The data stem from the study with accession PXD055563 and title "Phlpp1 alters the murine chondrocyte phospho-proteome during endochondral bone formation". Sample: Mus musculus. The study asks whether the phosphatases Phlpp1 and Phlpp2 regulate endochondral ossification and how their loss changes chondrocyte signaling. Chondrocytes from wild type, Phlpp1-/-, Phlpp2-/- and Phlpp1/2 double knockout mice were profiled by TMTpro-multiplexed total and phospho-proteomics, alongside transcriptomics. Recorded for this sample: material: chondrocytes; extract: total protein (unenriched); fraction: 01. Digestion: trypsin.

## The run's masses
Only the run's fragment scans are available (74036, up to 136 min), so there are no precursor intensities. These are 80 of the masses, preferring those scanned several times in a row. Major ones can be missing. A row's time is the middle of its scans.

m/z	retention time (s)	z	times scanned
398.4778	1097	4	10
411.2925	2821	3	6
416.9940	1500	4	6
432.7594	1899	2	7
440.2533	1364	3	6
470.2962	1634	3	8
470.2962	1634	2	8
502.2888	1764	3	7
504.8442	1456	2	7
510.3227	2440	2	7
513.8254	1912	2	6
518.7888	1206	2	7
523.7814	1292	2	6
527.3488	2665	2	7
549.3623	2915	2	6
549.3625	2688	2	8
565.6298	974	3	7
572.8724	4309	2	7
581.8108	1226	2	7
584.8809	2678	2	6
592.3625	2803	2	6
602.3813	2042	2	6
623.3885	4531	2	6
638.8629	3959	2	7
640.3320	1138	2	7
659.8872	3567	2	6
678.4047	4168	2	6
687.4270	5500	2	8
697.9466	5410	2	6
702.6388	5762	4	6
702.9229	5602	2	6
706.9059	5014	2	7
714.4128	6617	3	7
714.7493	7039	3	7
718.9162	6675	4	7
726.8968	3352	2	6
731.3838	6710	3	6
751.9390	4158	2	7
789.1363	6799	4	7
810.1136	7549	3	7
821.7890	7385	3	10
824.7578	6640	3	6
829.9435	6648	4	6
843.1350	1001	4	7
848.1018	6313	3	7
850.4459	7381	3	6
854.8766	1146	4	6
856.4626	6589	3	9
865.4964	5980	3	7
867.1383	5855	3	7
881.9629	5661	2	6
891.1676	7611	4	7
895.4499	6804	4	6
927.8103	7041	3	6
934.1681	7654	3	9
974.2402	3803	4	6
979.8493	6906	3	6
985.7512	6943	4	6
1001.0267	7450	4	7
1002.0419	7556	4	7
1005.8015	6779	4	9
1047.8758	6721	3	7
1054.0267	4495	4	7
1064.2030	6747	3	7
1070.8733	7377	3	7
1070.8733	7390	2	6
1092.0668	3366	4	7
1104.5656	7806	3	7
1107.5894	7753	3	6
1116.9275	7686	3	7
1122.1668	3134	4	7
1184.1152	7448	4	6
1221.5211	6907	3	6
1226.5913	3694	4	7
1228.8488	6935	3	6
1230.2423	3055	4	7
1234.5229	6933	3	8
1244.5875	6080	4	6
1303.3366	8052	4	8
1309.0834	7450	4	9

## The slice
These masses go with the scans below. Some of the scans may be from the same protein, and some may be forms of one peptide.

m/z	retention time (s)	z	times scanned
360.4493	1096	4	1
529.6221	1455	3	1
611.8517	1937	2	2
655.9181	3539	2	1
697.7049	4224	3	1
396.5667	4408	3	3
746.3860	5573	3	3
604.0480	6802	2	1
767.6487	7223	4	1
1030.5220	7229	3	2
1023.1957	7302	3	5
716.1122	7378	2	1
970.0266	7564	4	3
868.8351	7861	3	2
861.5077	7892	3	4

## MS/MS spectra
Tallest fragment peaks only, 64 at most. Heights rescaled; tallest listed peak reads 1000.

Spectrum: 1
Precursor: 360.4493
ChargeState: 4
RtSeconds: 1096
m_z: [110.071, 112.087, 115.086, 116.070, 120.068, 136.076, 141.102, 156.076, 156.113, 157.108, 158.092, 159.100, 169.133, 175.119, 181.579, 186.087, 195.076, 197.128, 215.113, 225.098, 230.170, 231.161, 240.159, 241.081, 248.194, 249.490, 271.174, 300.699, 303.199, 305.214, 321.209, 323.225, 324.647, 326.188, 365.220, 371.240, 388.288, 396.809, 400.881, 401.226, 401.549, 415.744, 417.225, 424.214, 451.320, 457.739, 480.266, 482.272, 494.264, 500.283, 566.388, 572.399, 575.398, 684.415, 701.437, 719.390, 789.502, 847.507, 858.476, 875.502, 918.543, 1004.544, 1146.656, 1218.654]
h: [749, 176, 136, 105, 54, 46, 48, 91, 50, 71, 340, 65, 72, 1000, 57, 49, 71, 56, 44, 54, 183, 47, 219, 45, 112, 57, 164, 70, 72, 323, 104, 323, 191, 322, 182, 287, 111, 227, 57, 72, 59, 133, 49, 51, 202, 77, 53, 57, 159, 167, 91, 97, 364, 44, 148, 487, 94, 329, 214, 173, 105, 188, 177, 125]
Likeliest peptide: none found

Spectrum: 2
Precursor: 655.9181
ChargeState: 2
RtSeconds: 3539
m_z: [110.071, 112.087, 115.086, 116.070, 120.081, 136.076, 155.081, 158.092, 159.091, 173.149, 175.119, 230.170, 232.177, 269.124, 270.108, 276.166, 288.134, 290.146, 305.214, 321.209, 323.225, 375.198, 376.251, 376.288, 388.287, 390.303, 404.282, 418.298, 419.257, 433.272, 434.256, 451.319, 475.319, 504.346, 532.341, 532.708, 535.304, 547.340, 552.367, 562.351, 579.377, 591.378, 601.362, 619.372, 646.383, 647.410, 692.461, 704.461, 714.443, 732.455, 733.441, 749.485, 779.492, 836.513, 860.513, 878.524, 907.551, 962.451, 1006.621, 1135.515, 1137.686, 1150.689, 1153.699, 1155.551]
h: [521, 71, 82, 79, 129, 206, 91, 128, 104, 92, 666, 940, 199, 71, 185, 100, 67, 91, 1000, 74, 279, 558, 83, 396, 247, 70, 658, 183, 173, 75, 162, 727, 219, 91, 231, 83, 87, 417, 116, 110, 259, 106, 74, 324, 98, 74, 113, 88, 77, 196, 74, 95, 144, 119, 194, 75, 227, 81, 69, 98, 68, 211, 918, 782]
Likeliest peptide: [+304.2071]-VAGSLQK[+304.2071]
Reliability: high, 99%
Ions assigned: whole tag = 305.214 | a1 = 376.288 | b1 = 404.282 | y1 = 451.319 | b2 = 475.319 | a3 = 504.346 | b3 = 532.341 | y2-NH3 = 562.351 | y2 = 579.377 | a4 = 591.378 | b4-H2O = 601.362 | b4 = 619.372 | y3 = 692.461 | a5 = 704.461 | b5-H2O = 714.443 | b5 = 732.455 | y4 = 779.492 | y5 = 836.513 | b6 = 860.513 | y6 = 907.551

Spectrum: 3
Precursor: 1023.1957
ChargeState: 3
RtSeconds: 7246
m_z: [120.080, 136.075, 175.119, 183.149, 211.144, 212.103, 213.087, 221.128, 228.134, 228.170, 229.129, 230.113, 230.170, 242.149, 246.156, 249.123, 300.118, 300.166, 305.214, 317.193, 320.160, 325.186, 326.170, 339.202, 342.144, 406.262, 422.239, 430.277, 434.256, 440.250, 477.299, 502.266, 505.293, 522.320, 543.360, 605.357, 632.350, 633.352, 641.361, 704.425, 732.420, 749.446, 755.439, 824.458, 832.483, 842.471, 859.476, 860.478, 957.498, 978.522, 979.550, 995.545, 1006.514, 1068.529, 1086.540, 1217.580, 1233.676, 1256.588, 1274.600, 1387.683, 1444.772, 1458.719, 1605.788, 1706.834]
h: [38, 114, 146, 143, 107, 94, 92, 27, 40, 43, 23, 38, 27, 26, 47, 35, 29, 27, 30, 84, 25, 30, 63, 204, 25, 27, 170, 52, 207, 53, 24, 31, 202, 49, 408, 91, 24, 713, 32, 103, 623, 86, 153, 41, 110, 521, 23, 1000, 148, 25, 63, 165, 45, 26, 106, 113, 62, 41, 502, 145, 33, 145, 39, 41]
Likeliest peptide: [+304.2071]-EAQVQYPLQTFAIGMEDSPDLLAAR
Reliability: high, 99%
Ions assigned: immonium F = 120.080 | immonium Y = 136.075 | y1 = 175.119 | internal PL-CO = 183.149 | internal PL = 211.144 | internal QT-H2O = 212.103 | internal PD = 213.087 | internal TF-CO = 221.128 | internal QV = 228.134 | y2-NH3 = 229.129 | internal QT = 230.113 | internal LQ = 242.149 | y2 = 246.156 | internal TF = 249.123 | internal DSP = 300.118 | y3-NH3 = 300.166 | whole tag = 305.214 | y3 = 317.193 | internal TFA = 320.160 | internal PDL = 326.170 | internal PLQ = 339.202 | a1 = 406.262 | y4 = 430.277 | b1 = 434.256 | internal PLQT = 440.250 | a2 = 477.299 | internal QYPL = 502.266 | b2 = 505.293 | y5 = 543.360 | a3 = 605.357 | b3 = 633.352 | y6-NH3 = 641.361 | a4 = 704.425 | b4 = 732.420 | y7 = 755.439 | y8-H2O = 824.458 | a5 = 832.483 | y8 = 842.471 | b5 = 860.478 | y9 = 957.498 | b6-NH3 = 1006.514 | y10-H2O = 1068.529 | y10 = 1086.540 | y11 = 1217.580 | b8 = 1233.676 | y12-H2O = 1256.588 | y12 = 1274.600 | y13 = 1387.683 | b10-H2O = 1444.772 | y14 = 1458.719 | y15 = 1605.788 | y16 = 1706.834

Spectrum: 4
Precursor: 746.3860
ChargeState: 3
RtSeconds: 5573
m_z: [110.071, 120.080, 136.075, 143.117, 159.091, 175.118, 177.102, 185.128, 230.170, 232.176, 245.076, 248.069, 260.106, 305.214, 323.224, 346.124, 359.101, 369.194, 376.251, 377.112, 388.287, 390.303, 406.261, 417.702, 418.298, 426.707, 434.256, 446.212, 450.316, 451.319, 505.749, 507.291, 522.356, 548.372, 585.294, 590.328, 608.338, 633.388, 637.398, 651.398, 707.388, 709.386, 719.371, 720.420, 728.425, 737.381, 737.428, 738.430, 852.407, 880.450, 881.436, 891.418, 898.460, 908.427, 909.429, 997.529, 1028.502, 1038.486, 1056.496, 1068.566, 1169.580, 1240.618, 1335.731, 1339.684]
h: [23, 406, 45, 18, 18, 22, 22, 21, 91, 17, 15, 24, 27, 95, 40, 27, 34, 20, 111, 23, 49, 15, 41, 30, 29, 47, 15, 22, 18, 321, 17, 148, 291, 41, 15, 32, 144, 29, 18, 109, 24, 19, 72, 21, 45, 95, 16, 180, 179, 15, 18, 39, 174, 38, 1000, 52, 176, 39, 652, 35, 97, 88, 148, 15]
Likeliest peptide: [+304.2071]-AMTEDGFLAVC[+57.0215]SEAK[+304.2071]
Reliability: high, 99%
Ions assigned: immonium F = 120.080 | internal LA = 185.128 | internal ED = 245.076 | internal C[+57.0215]S = 248.069 | internal VC[+57.0215] = 260.106 | whole tag = 305.214 | internal TED = 346.124 | internal C[+57.0215]SE-H2O = 359.101 | b1 = 376.251 | internal C[+57.0215]SE = 377.112 | y1 = 451.319 | b2 = 507.291 | y2 = 522.356 | b3-H2O = 590.328 | b3 = 608.338 | y3-H2O = 633.388 | y3 = 651.398 | a4 = 709.386 | b4-H2O = 719.371 | y4-H2O = 720.420 | b4 = 737.381 | y4 = 738.430 | b5 = 852.407 | y5-H2O = 880.450 | y5-NH3 = 881.436 | b6-H2O = 891.418 | y5 = 898.460 | b6 = 909.429 | y6 = 997.529 | a7 = 1028.502 | b7-H2O = 1038.486 | b7 = 1056.496 | y7 = 1068.566 | b8 = 1169.580 | b9 = 1240.618 | b10 = 1339.684

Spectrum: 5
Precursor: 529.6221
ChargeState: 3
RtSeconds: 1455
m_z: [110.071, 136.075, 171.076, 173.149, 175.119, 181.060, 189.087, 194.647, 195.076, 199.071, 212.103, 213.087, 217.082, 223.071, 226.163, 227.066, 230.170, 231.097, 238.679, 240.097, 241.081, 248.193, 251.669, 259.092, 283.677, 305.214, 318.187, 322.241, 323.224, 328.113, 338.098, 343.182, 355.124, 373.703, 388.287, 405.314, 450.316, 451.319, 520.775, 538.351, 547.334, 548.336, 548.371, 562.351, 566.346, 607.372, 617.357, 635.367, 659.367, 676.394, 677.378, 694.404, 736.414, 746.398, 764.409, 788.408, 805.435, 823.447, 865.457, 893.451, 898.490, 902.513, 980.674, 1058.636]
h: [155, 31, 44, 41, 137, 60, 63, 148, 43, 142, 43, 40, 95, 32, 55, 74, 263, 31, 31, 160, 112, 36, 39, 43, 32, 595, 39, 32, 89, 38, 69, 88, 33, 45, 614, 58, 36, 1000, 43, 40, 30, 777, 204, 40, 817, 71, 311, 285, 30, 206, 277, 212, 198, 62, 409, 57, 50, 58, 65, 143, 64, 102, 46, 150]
Likeliest peptide: K[+304.2071]DSEEQDK[+304.2071]
Reliability: fairly high, 85%
Other candidates: none of these - very low, 15%
Ions assigned: internal SE-CO = 189.087 | internal SE-H2O = 199.071 | internal SE = 217.082 | y1++ = 226.163 | internal EE-CO = 231.097 | internal EE-H2O = 241.081 | internal EE = 259.092 | y2++ = 283.677 | whole tag = 305.214 | b3++ = 318.187 | b4-H2O++ = 373.703 | a1 = 405.314 | y1 = 451.319 | b2 = 548.336 | y2 = 566.346 | a3 = 607.372 | b3-H2O = 617.357 | b3 = 635.367 | y3-H2O = 676.394 | y3-NH3 = 677.378 | y3 = 694.404 | a4 = 736.414 | b4-H2O = 746.398 | b4 = 764.409 | y4-H2O = 805.435 | y4 = 823.447 | a5 = 865.457 | b5 = 893.451

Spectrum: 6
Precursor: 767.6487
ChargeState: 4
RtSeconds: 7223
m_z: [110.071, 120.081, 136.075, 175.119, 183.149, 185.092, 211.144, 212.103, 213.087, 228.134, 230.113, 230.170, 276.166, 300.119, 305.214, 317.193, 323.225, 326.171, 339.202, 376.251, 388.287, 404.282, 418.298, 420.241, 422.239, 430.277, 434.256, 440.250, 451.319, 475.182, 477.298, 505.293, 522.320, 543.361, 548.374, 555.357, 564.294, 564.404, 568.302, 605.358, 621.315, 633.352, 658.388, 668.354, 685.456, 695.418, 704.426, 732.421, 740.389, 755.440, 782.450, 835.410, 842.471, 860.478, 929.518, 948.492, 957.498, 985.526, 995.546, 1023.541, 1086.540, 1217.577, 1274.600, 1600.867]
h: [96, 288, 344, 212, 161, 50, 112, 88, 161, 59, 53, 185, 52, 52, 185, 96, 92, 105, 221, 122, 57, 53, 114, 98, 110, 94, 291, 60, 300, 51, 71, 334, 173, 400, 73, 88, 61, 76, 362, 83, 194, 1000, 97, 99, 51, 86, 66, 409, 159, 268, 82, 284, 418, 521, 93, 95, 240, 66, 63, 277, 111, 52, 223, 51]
Same neutral mass as scan 3, in a different charge state and at about the same time. Recurring here: that scan's y4, y5, y7, y8, y9, y10, y11 and y12.
Likeliest peptide: [+304.2071]-EAQVQYPLQTFAIGMEDSPDLLAAR
Reliability: high, 99%
Ions assigned: immonium F = 120.081 | immonium Y = 136.075 | y1 = 175.119 | internal PL-CO = 183.149 | internal SP = 185.092 | internal PL = 211.144 | internal QT-H2O = 212.103 | internal PD = 213.087 | internal QV = 228.134 | internal QT = 230.113 | internal DSP = 300.119 | whole tag = 305.214 | y3 = 317.193 | internal PDL = 326.171 | internal PLQ = 339.202 | y4 = 430.277 | b1 = 434.256 | internal PLQT = 440.250 | a2 = 477.298 | b2 = 505.293 | y5 = 543.361 | a3 = 605.358 | b3 = 633.352 | y6 = 658.388 | a4 = 704.426 | b4 = 732.421 | y7 = 755.440 | y8 = 842.471 | b5 = 860.478 | y9 = 957.498 | a6 = 995.546 | b6 = 1023.541 | y10 = 1086.540 | y11 = 1217.577 | y12 = 1274.600

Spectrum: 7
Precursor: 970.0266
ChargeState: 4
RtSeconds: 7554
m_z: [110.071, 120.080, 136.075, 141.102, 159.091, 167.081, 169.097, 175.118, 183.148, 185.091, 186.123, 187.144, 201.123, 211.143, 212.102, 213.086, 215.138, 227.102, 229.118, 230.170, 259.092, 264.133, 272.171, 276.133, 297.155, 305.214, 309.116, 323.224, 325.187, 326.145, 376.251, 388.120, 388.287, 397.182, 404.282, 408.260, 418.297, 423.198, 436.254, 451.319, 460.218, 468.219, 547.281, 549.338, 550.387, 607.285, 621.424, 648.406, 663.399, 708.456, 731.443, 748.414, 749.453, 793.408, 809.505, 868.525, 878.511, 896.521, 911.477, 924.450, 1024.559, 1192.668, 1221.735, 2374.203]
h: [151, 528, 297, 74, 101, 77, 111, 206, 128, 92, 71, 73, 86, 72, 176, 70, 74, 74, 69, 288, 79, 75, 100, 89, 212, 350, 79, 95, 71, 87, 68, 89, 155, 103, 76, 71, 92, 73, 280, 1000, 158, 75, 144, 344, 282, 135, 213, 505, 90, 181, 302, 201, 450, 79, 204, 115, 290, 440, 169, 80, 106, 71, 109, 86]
Likeliest peptide: [+304.2071]-MLVTFPAQYPNNAAPSFQFINPTTITSAVK[+304.2071]
Reliability: fairly high, 90%
Ions assigned: immonium F = 120.080 | immonium Y = 136.075 | internal PA-CO = 141.102 | internal PS-H2O = 167.081 | internal PA = 169.097 | internal PS = 185.091 | internal TI-CO = 187.144 | internal VT = 201.123 | internal PN = 212.102 | internal TI = 215.138 | internal FQ = 276.133 | internal PAQ = 297.155 | whole tag = 305.214 | internal INP = 325.187 | internal PNN = 326.145 | internal PNNA = 397.182 | a1 = 408.260 | b1 = 436.254 | y1 = 451.319 | internal PAQY = 460.218 | internal PNNAA = 468.219 | b2 = 549.338 | y2 = 550.387 | internal PSFQF = 607.285 | y3 = 621.424 | b3 = 648.406 | y4 = 708.456 | b4-H2O = 731.443 | b4 = 749.453 | y5 = 809.505 | a5 = 868.525 | b5-H2O = 878.511 | b5 = 896.521 | b8 = 1192.668 | y9 = 1221.735

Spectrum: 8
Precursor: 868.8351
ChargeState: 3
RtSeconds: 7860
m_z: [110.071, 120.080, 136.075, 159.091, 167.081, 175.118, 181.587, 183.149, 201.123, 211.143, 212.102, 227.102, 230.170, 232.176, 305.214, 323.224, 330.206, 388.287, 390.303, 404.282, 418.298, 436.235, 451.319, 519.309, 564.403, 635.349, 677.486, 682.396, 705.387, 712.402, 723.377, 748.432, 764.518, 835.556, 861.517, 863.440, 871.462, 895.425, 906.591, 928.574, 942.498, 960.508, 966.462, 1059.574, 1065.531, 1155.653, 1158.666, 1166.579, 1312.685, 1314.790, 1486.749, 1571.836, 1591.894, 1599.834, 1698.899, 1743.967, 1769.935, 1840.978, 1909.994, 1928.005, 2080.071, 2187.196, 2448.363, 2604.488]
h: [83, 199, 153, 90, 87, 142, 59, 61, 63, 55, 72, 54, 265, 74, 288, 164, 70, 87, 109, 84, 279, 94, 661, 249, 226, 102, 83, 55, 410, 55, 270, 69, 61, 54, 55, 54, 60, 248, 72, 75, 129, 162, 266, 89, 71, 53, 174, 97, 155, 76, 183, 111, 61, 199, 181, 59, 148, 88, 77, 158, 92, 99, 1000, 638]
Likeliest peptide: [+304.2071]-IGC[+57.0215]LLSGGLDSSLVAASLLK[+304.2071] plus a sodium ion in place of a proton (+21.982 Da), site not determined
Reliability: fairly high, 90%
Ions assigned: whole tag = 305.214 | a1 = 390.303 | b1 = 418.298 | y1 = 451.319 | y2 = 564.403 | b3 = 635.349 | y3 = 677.486 | b4 = 748.432 | y4 = 764.518 | y5 = 835.556 | b5 = 861.517 | y6 = 906.591 | b10 = 1312.685 | b12 = 1486.749 | a13 = 1571.836 | b13 = 1599.834 | b14 = 1698.899 | y15 = 1743.967 | b15 = 1769.935 | b16 = 1840.978 | b17-H2O = 1909.994 | b17 = 1928.005 | y19 = 2187.196 | p = 2604.488

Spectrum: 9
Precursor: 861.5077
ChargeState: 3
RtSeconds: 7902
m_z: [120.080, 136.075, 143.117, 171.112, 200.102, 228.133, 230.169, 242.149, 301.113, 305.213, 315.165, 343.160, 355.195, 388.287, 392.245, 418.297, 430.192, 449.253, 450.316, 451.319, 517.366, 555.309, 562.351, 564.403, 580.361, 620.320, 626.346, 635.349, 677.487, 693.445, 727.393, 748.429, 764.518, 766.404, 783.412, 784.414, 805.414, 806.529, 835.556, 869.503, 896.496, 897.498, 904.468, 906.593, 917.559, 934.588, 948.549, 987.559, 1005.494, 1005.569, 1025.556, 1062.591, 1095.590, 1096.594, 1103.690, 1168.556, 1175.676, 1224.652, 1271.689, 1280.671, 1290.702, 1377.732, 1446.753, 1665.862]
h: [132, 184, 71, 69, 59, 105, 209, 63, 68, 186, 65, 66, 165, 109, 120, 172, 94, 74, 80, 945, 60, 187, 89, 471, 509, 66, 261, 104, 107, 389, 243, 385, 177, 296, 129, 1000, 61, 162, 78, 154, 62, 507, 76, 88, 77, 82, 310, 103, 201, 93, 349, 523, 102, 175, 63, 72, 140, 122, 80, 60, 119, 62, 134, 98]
Against scan 8, the neutral mass is about 21.98 Da lighter. The peaks in common include scan 8's b3, b4, y1, y2, y3, y4, y5 and y6. Shifted by that mass: that scan's b10 to 1290.702.
Likeliest peptide: [+304.2071]-IGC[+57.0215]LLSGGLDSSLVAASLLK[+304.2071]
Reliability: high, 99%
Ions assigned: internal GGL = 228.133 | internal VAA = 242.149 | whole tag = 305.213 | internal LSGG = 315.165 | internal GGLD = 343.160 | b1 = 418.297 | y1 = 451.319 | y2 = 564.403 | b3 = 635.349 | y3 = 677.487 | b4 = 748.429 | y4 = 764.518 | y5 = 835.556 | y6 = 906.593 | b6 = 948.549 | b7-H2O = 987.559 | b7 = 1005.569 | b8 = 1062.591 | b9 = 1175.676 | b10 = 1290.702 | b11 = 1377.732 | b12-H2O = 1446.753
Apparently also in the isolation window: [+304.2071]-SYATGIQAQGGTNINDAMLMAVQLLEK[+304.2071], 4+, precursor 862.21. Ions: b2 = 555.309 | y2 = 580.361 | b3 = 626.346 | y3 = 693.445 | b4 = 727.393 | b5 = 784.414 | y4 = 806.529 | b6 = 897.498 | y5 = 934.588 | b7 = 1025.556 | b8 = 1096.594 | b9 = 1224.652

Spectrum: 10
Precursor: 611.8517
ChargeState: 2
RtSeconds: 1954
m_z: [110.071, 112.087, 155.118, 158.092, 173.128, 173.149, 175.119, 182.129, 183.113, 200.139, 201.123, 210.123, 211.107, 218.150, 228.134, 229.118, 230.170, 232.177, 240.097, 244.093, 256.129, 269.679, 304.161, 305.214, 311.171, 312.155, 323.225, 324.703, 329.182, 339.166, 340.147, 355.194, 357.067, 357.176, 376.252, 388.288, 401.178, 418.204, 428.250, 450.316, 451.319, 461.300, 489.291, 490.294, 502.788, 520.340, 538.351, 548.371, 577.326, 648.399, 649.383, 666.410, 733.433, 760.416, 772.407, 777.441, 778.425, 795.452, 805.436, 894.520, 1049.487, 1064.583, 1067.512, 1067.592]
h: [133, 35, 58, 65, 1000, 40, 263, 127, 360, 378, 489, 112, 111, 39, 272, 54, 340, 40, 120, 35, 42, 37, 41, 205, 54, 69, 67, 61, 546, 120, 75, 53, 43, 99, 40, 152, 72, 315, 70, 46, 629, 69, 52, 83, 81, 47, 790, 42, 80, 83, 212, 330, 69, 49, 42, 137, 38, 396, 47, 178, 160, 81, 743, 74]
Likeliest peptide: TVQVEQSK[+304.2071]
Reliability: high, 99%
Ions assigned: a2 = 173.128 | b2-H2O = 183.113 | internal VQ-CO = 200.139 | b2 = 201.123 | internal VE-H2O = 211.107 | internal VQ = 228.134 | internal VE = 229.118 | whole tag = 305.214 | b3-H2O = 311.171 | b3-NH3 = 312.155 | b3 = 329.182 | internal QVE-H2O = 339.166 | internal QVE = 357.176 | b4 = 428.250 | y1 = 451.319 | y6-H2O++ = 502.788 | y2-H2O = 520.340 | y2 = 538.351 | y3-H2O = 648.399 | y3-NH3 = 649.383 | y3 = 666.410 | y4-H2O = 777.441 | y4-NH3 = 778.425 | y4 = 795.452 | y5 = 894.520

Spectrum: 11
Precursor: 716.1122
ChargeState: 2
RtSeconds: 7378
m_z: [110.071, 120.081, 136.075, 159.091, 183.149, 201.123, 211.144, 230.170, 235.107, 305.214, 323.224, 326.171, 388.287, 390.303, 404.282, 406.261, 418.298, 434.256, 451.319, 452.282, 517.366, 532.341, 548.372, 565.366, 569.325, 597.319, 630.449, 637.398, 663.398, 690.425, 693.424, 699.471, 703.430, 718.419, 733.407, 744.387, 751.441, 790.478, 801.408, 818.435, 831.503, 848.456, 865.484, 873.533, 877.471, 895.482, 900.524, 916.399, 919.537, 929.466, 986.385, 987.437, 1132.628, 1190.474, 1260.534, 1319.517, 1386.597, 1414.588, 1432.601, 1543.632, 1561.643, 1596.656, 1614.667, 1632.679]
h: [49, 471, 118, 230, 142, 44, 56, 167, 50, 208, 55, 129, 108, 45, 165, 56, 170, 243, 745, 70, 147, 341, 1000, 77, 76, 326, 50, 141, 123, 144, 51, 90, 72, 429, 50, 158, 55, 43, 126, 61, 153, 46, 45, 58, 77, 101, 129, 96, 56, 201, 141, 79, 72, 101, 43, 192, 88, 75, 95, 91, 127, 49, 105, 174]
Likeliest peptide: no peptide assigned
Seems to contain ions of: [+304.2071]-LNWLSVDFNNWK[+304.2071], 3+, precursor 715.40. Ions: y1 = 451.319 | b2 = 532.341 | y2 = 637.398 | b3 = 718.419 | y3 = 751.441 | b4 = 831.503 | y4 = 865.484 | b7 = 1132.628

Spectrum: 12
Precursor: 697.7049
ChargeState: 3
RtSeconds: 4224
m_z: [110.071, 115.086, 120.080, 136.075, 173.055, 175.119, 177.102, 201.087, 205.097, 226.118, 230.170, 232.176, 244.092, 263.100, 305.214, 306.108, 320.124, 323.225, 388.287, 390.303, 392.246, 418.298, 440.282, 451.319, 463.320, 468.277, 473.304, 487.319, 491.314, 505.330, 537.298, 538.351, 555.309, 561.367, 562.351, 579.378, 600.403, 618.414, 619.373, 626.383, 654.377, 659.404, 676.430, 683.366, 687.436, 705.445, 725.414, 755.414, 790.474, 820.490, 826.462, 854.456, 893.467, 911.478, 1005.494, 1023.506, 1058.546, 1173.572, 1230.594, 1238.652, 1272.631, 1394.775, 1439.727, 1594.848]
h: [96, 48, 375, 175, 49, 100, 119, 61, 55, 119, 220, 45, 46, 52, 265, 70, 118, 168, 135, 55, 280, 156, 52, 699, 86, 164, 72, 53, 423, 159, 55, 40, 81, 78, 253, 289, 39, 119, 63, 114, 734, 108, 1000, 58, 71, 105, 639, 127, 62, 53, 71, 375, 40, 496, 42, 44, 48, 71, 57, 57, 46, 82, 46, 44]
Likeliest peptide: [+304.2071]-SVYAEGFDGANPQK[+304.2071]
Reliability: high, 99%
Ions assigned: immonium F = 120.080 | immonium Y = 136.075 | internal DG = 173.055 | internal GF-CO = 177.102 | internal AE = 201.087 | internal GF = 205.097 | internal PQ = 226.118 | internal DGA = 244.092 | internal FD = 263.100 | whole tag = 305.214 | internal GFD = 320.124 | b1 = 392.246 | y1 = 451.319 | a2 = 463.320 | b2-H2O = 473.304 | b2 = 491.314 | y2-H2O = 561.367 | y2-NH3 = 562.351 | y2 = 579.378 | a3 = 626.383 | b3 = 654.377 | y3-NH3 = 659.404 | y3 = 676.430 | b4 = 725.414 | y4 = 790.474 | a5 = 826.462 | b5 = 854.456 | b6-H2O = 893.467 | b6 = 911.478 | b7 = 1058.546 | b8 = 1173.572 | b9 = 1230.594

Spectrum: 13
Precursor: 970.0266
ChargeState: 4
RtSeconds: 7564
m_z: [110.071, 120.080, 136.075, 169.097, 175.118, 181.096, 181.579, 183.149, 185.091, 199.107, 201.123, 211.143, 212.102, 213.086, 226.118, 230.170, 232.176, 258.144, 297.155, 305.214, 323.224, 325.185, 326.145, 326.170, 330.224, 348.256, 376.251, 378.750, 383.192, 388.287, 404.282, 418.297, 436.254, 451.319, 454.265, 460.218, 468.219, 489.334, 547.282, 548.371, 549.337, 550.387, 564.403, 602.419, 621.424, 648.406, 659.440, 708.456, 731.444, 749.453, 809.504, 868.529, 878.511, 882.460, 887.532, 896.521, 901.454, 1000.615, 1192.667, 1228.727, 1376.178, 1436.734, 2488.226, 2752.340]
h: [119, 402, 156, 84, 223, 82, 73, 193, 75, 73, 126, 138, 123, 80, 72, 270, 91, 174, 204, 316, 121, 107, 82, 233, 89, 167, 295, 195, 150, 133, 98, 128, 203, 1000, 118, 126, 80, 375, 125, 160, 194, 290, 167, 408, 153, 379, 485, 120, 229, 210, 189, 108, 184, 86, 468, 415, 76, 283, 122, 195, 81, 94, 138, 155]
The same precursor as scan 7 and at about the same time. Recurring here: that scan's b4, b5, b8, y1, y2, y3, y4 and y5.
Likeliest peptide: [+304.2071]-MLVTFPAQYPNNAAPSFQFINPTTITSAVK[+304.2071]
Reliability: fairly high, 90%
Ions assigned: immonium F = 120.080 | immonium Y = 136.075 | internal SAV = 258.144 | internal PAQ = 297.155 | whole tag = 305.214 | internal INP = 325.185 | internal PNN = 326.145 | b1 = 436.254 | y1 = 451.319 | internal PAQY = 460.218 | internal PNNAA = 468.219 | b2 = 549.337 | y2 = 550.387 | y3 = 621.424 | b3 = 648.406 | y4 = 708.456 | b4-H2O = 731.444 | b4 = 749.453 | y5 = 809.504 | a5 = 868.529 | b5-H2O = 878.511 | b5 = 896.521 | b8 = 1192.667

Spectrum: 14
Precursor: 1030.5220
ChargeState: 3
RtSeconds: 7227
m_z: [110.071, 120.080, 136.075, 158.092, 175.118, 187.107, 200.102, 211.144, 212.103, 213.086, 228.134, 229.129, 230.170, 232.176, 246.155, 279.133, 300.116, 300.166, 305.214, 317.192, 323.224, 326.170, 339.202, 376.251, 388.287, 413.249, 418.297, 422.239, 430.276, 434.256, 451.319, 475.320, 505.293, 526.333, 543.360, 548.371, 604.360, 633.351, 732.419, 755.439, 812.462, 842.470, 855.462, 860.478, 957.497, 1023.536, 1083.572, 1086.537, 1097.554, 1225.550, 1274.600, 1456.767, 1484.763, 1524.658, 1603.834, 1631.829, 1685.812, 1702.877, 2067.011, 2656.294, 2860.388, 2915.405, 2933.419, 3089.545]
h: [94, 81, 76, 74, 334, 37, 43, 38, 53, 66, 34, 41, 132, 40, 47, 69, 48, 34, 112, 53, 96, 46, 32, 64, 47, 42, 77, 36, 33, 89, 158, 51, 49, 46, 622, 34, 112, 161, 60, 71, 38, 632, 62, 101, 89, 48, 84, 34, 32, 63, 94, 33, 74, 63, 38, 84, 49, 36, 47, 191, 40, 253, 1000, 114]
Likeliest peptide: no confident match

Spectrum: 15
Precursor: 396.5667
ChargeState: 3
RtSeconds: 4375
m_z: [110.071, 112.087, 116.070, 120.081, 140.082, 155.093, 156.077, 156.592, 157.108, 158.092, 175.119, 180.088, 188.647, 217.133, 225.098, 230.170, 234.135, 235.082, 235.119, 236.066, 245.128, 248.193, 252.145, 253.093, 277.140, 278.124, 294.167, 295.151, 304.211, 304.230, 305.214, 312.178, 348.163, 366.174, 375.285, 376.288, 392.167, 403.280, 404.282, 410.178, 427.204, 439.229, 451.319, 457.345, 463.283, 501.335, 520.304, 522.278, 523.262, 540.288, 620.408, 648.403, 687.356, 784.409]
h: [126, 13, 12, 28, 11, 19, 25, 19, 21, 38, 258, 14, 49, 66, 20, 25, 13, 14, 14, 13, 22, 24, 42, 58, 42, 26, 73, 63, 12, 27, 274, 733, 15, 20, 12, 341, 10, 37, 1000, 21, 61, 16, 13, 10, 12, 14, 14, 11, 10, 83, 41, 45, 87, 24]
Likeliest peptide: [+304.2071]-VPFLDHR
Reliability: high, 99%
Ions assigned: immonium H = 110.071 | immonium R-NH3 = 112.087 | immonium F = 120.081 | y2++ = 156.592 | y1-H2O = 157.108 | y1-NH3 = 158.092 | y1 = 175.119 | internal PF-CO = 217.133 | internal DH-CO = 225.098 | internal PF = 245.128 | internal DH = 253.093 | y2-H2O = 294.167 | y2-NH3 = 295.151 | whole tag = 305.214 | y2 = 312.178 | internal LDH = 366.174 | a1 = 376.288 | b1 = 404.282 | y3-NH3 = 410.178 | y3 = 427.204 | b2 = 501.335 | y4-H2O = 522.278 | y4-NH3 = 523.262 | y4 = 540.288 | a3 = 620.408 | b3 = 648.403 | y5 = 687.356 | y6 = 784.409

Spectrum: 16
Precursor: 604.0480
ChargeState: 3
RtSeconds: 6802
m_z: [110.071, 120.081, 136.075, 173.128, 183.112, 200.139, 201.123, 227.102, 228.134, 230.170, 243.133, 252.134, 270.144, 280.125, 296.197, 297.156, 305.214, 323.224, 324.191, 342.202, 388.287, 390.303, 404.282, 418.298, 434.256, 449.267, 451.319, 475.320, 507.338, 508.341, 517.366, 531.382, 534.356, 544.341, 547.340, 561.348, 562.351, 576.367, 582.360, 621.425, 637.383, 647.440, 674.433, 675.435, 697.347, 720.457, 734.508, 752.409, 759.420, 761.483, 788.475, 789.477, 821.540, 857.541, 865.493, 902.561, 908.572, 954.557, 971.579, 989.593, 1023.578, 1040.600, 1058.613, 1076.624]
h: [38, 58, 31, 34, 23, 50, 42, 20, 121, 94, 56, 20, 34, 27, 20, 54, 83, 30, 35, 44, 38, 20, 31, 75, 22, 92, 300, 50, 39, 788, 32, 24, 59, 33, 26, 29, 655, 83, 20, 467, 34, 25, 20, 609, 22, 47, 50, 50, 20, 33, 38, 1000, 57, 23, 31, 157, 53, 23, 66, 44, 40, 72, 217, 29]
Likeliest peptide: [+304.2071]-GSIINISSIIGK[+304.2071]
Reliability: high, 99%
Ions assigned: internal SI-CO = 173.128 | internal SI-H2O = 183.112 | internal IN-CO = 200.139 | internal SI = 201.123 | internal IN = 228.134 | whole tag = 305.214 | b2 = 449.267 | y1 = 451.319 | y2 = 508.341 | a3 = 534.356 | b3-H2O = 544.341 | b3 = 562.351 | y3 = 621.425 | a4 = 647.440 | b4 = 675.435 | y4 = 734.508 | a5 = 761.483 | b5 = 789.477 | y5 = 821.540 | b6 = 902.561 | y6 = 908.572 | b7-H2O = 971.579 | b7 = 989.593 | b8-H2O = 1058.613 | b8 = 1076.624

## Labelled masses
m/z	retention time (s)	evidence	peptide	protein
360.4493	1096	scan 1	no label	-
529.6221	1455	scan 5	K[+304.2071]DSEEQDK[+304.2071]	Pole3
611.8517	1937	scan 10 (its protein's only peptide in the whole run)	TVQVEQSK[+304.2071]	Septin7 (rests on one peptide)
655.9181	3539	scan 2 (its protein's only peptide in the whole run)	[+304.2071]-VAGSLQK[+304.2071]	Chmp3 (rests on one peptide)
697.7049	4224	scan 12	[+304.2071]-SVYAEGFDGANPQK[+304.2071]	Elp4
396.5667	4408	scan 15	[+304.2071]-VPFLDHR	Asns
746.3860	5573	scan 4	[+304.2071]-AMTEDGFLAVC[+57.0215]SEAK[+304.2071]	Asns
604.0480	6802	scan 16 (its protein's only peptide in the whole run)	[+304.2071]-GSIINISSIIGK[+304.2071]	Hsd17b8 (rests on one peptide)
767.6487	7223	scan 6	[+304.2071]-EAQVQYPLQTFAIGMEDSPDLLAAR	Asns
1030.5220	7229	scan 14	no label	-
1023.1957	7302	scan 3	[+304.2071]-EAQVQYPLQTFAIGMEDSPDLLAAR	Asns
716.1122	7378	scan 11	no label	-
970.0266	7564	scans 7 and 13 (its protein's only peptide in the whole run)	[+304.2071]-MLVTFPAQYPNNAAPSFQFINPTTITSAVK[+304.2071]	Wdr59 (rests on one peptide)
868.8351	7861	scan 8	[+304.2071]-IGC[+57.0215]LLSGGLDSSLVAASLLK[+304.2071] + a sodium ion in place of a proton (+21.982 Da) (site open)	Asns
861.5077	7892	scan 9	[+304.2071]-IGC[+57.0215]LLSGGLDSSLVAASLLK[+304.2071]	Asns

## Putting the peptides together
- Scans 3, 4, 6, 8, 9 and 15: 4 peptides of Asparagine synthetase [glutamine-hydrolyzing] (Asns, Q61024). These scans cover residues 148-162, 253-272, 276-300 and 418-424 of its 561 residues.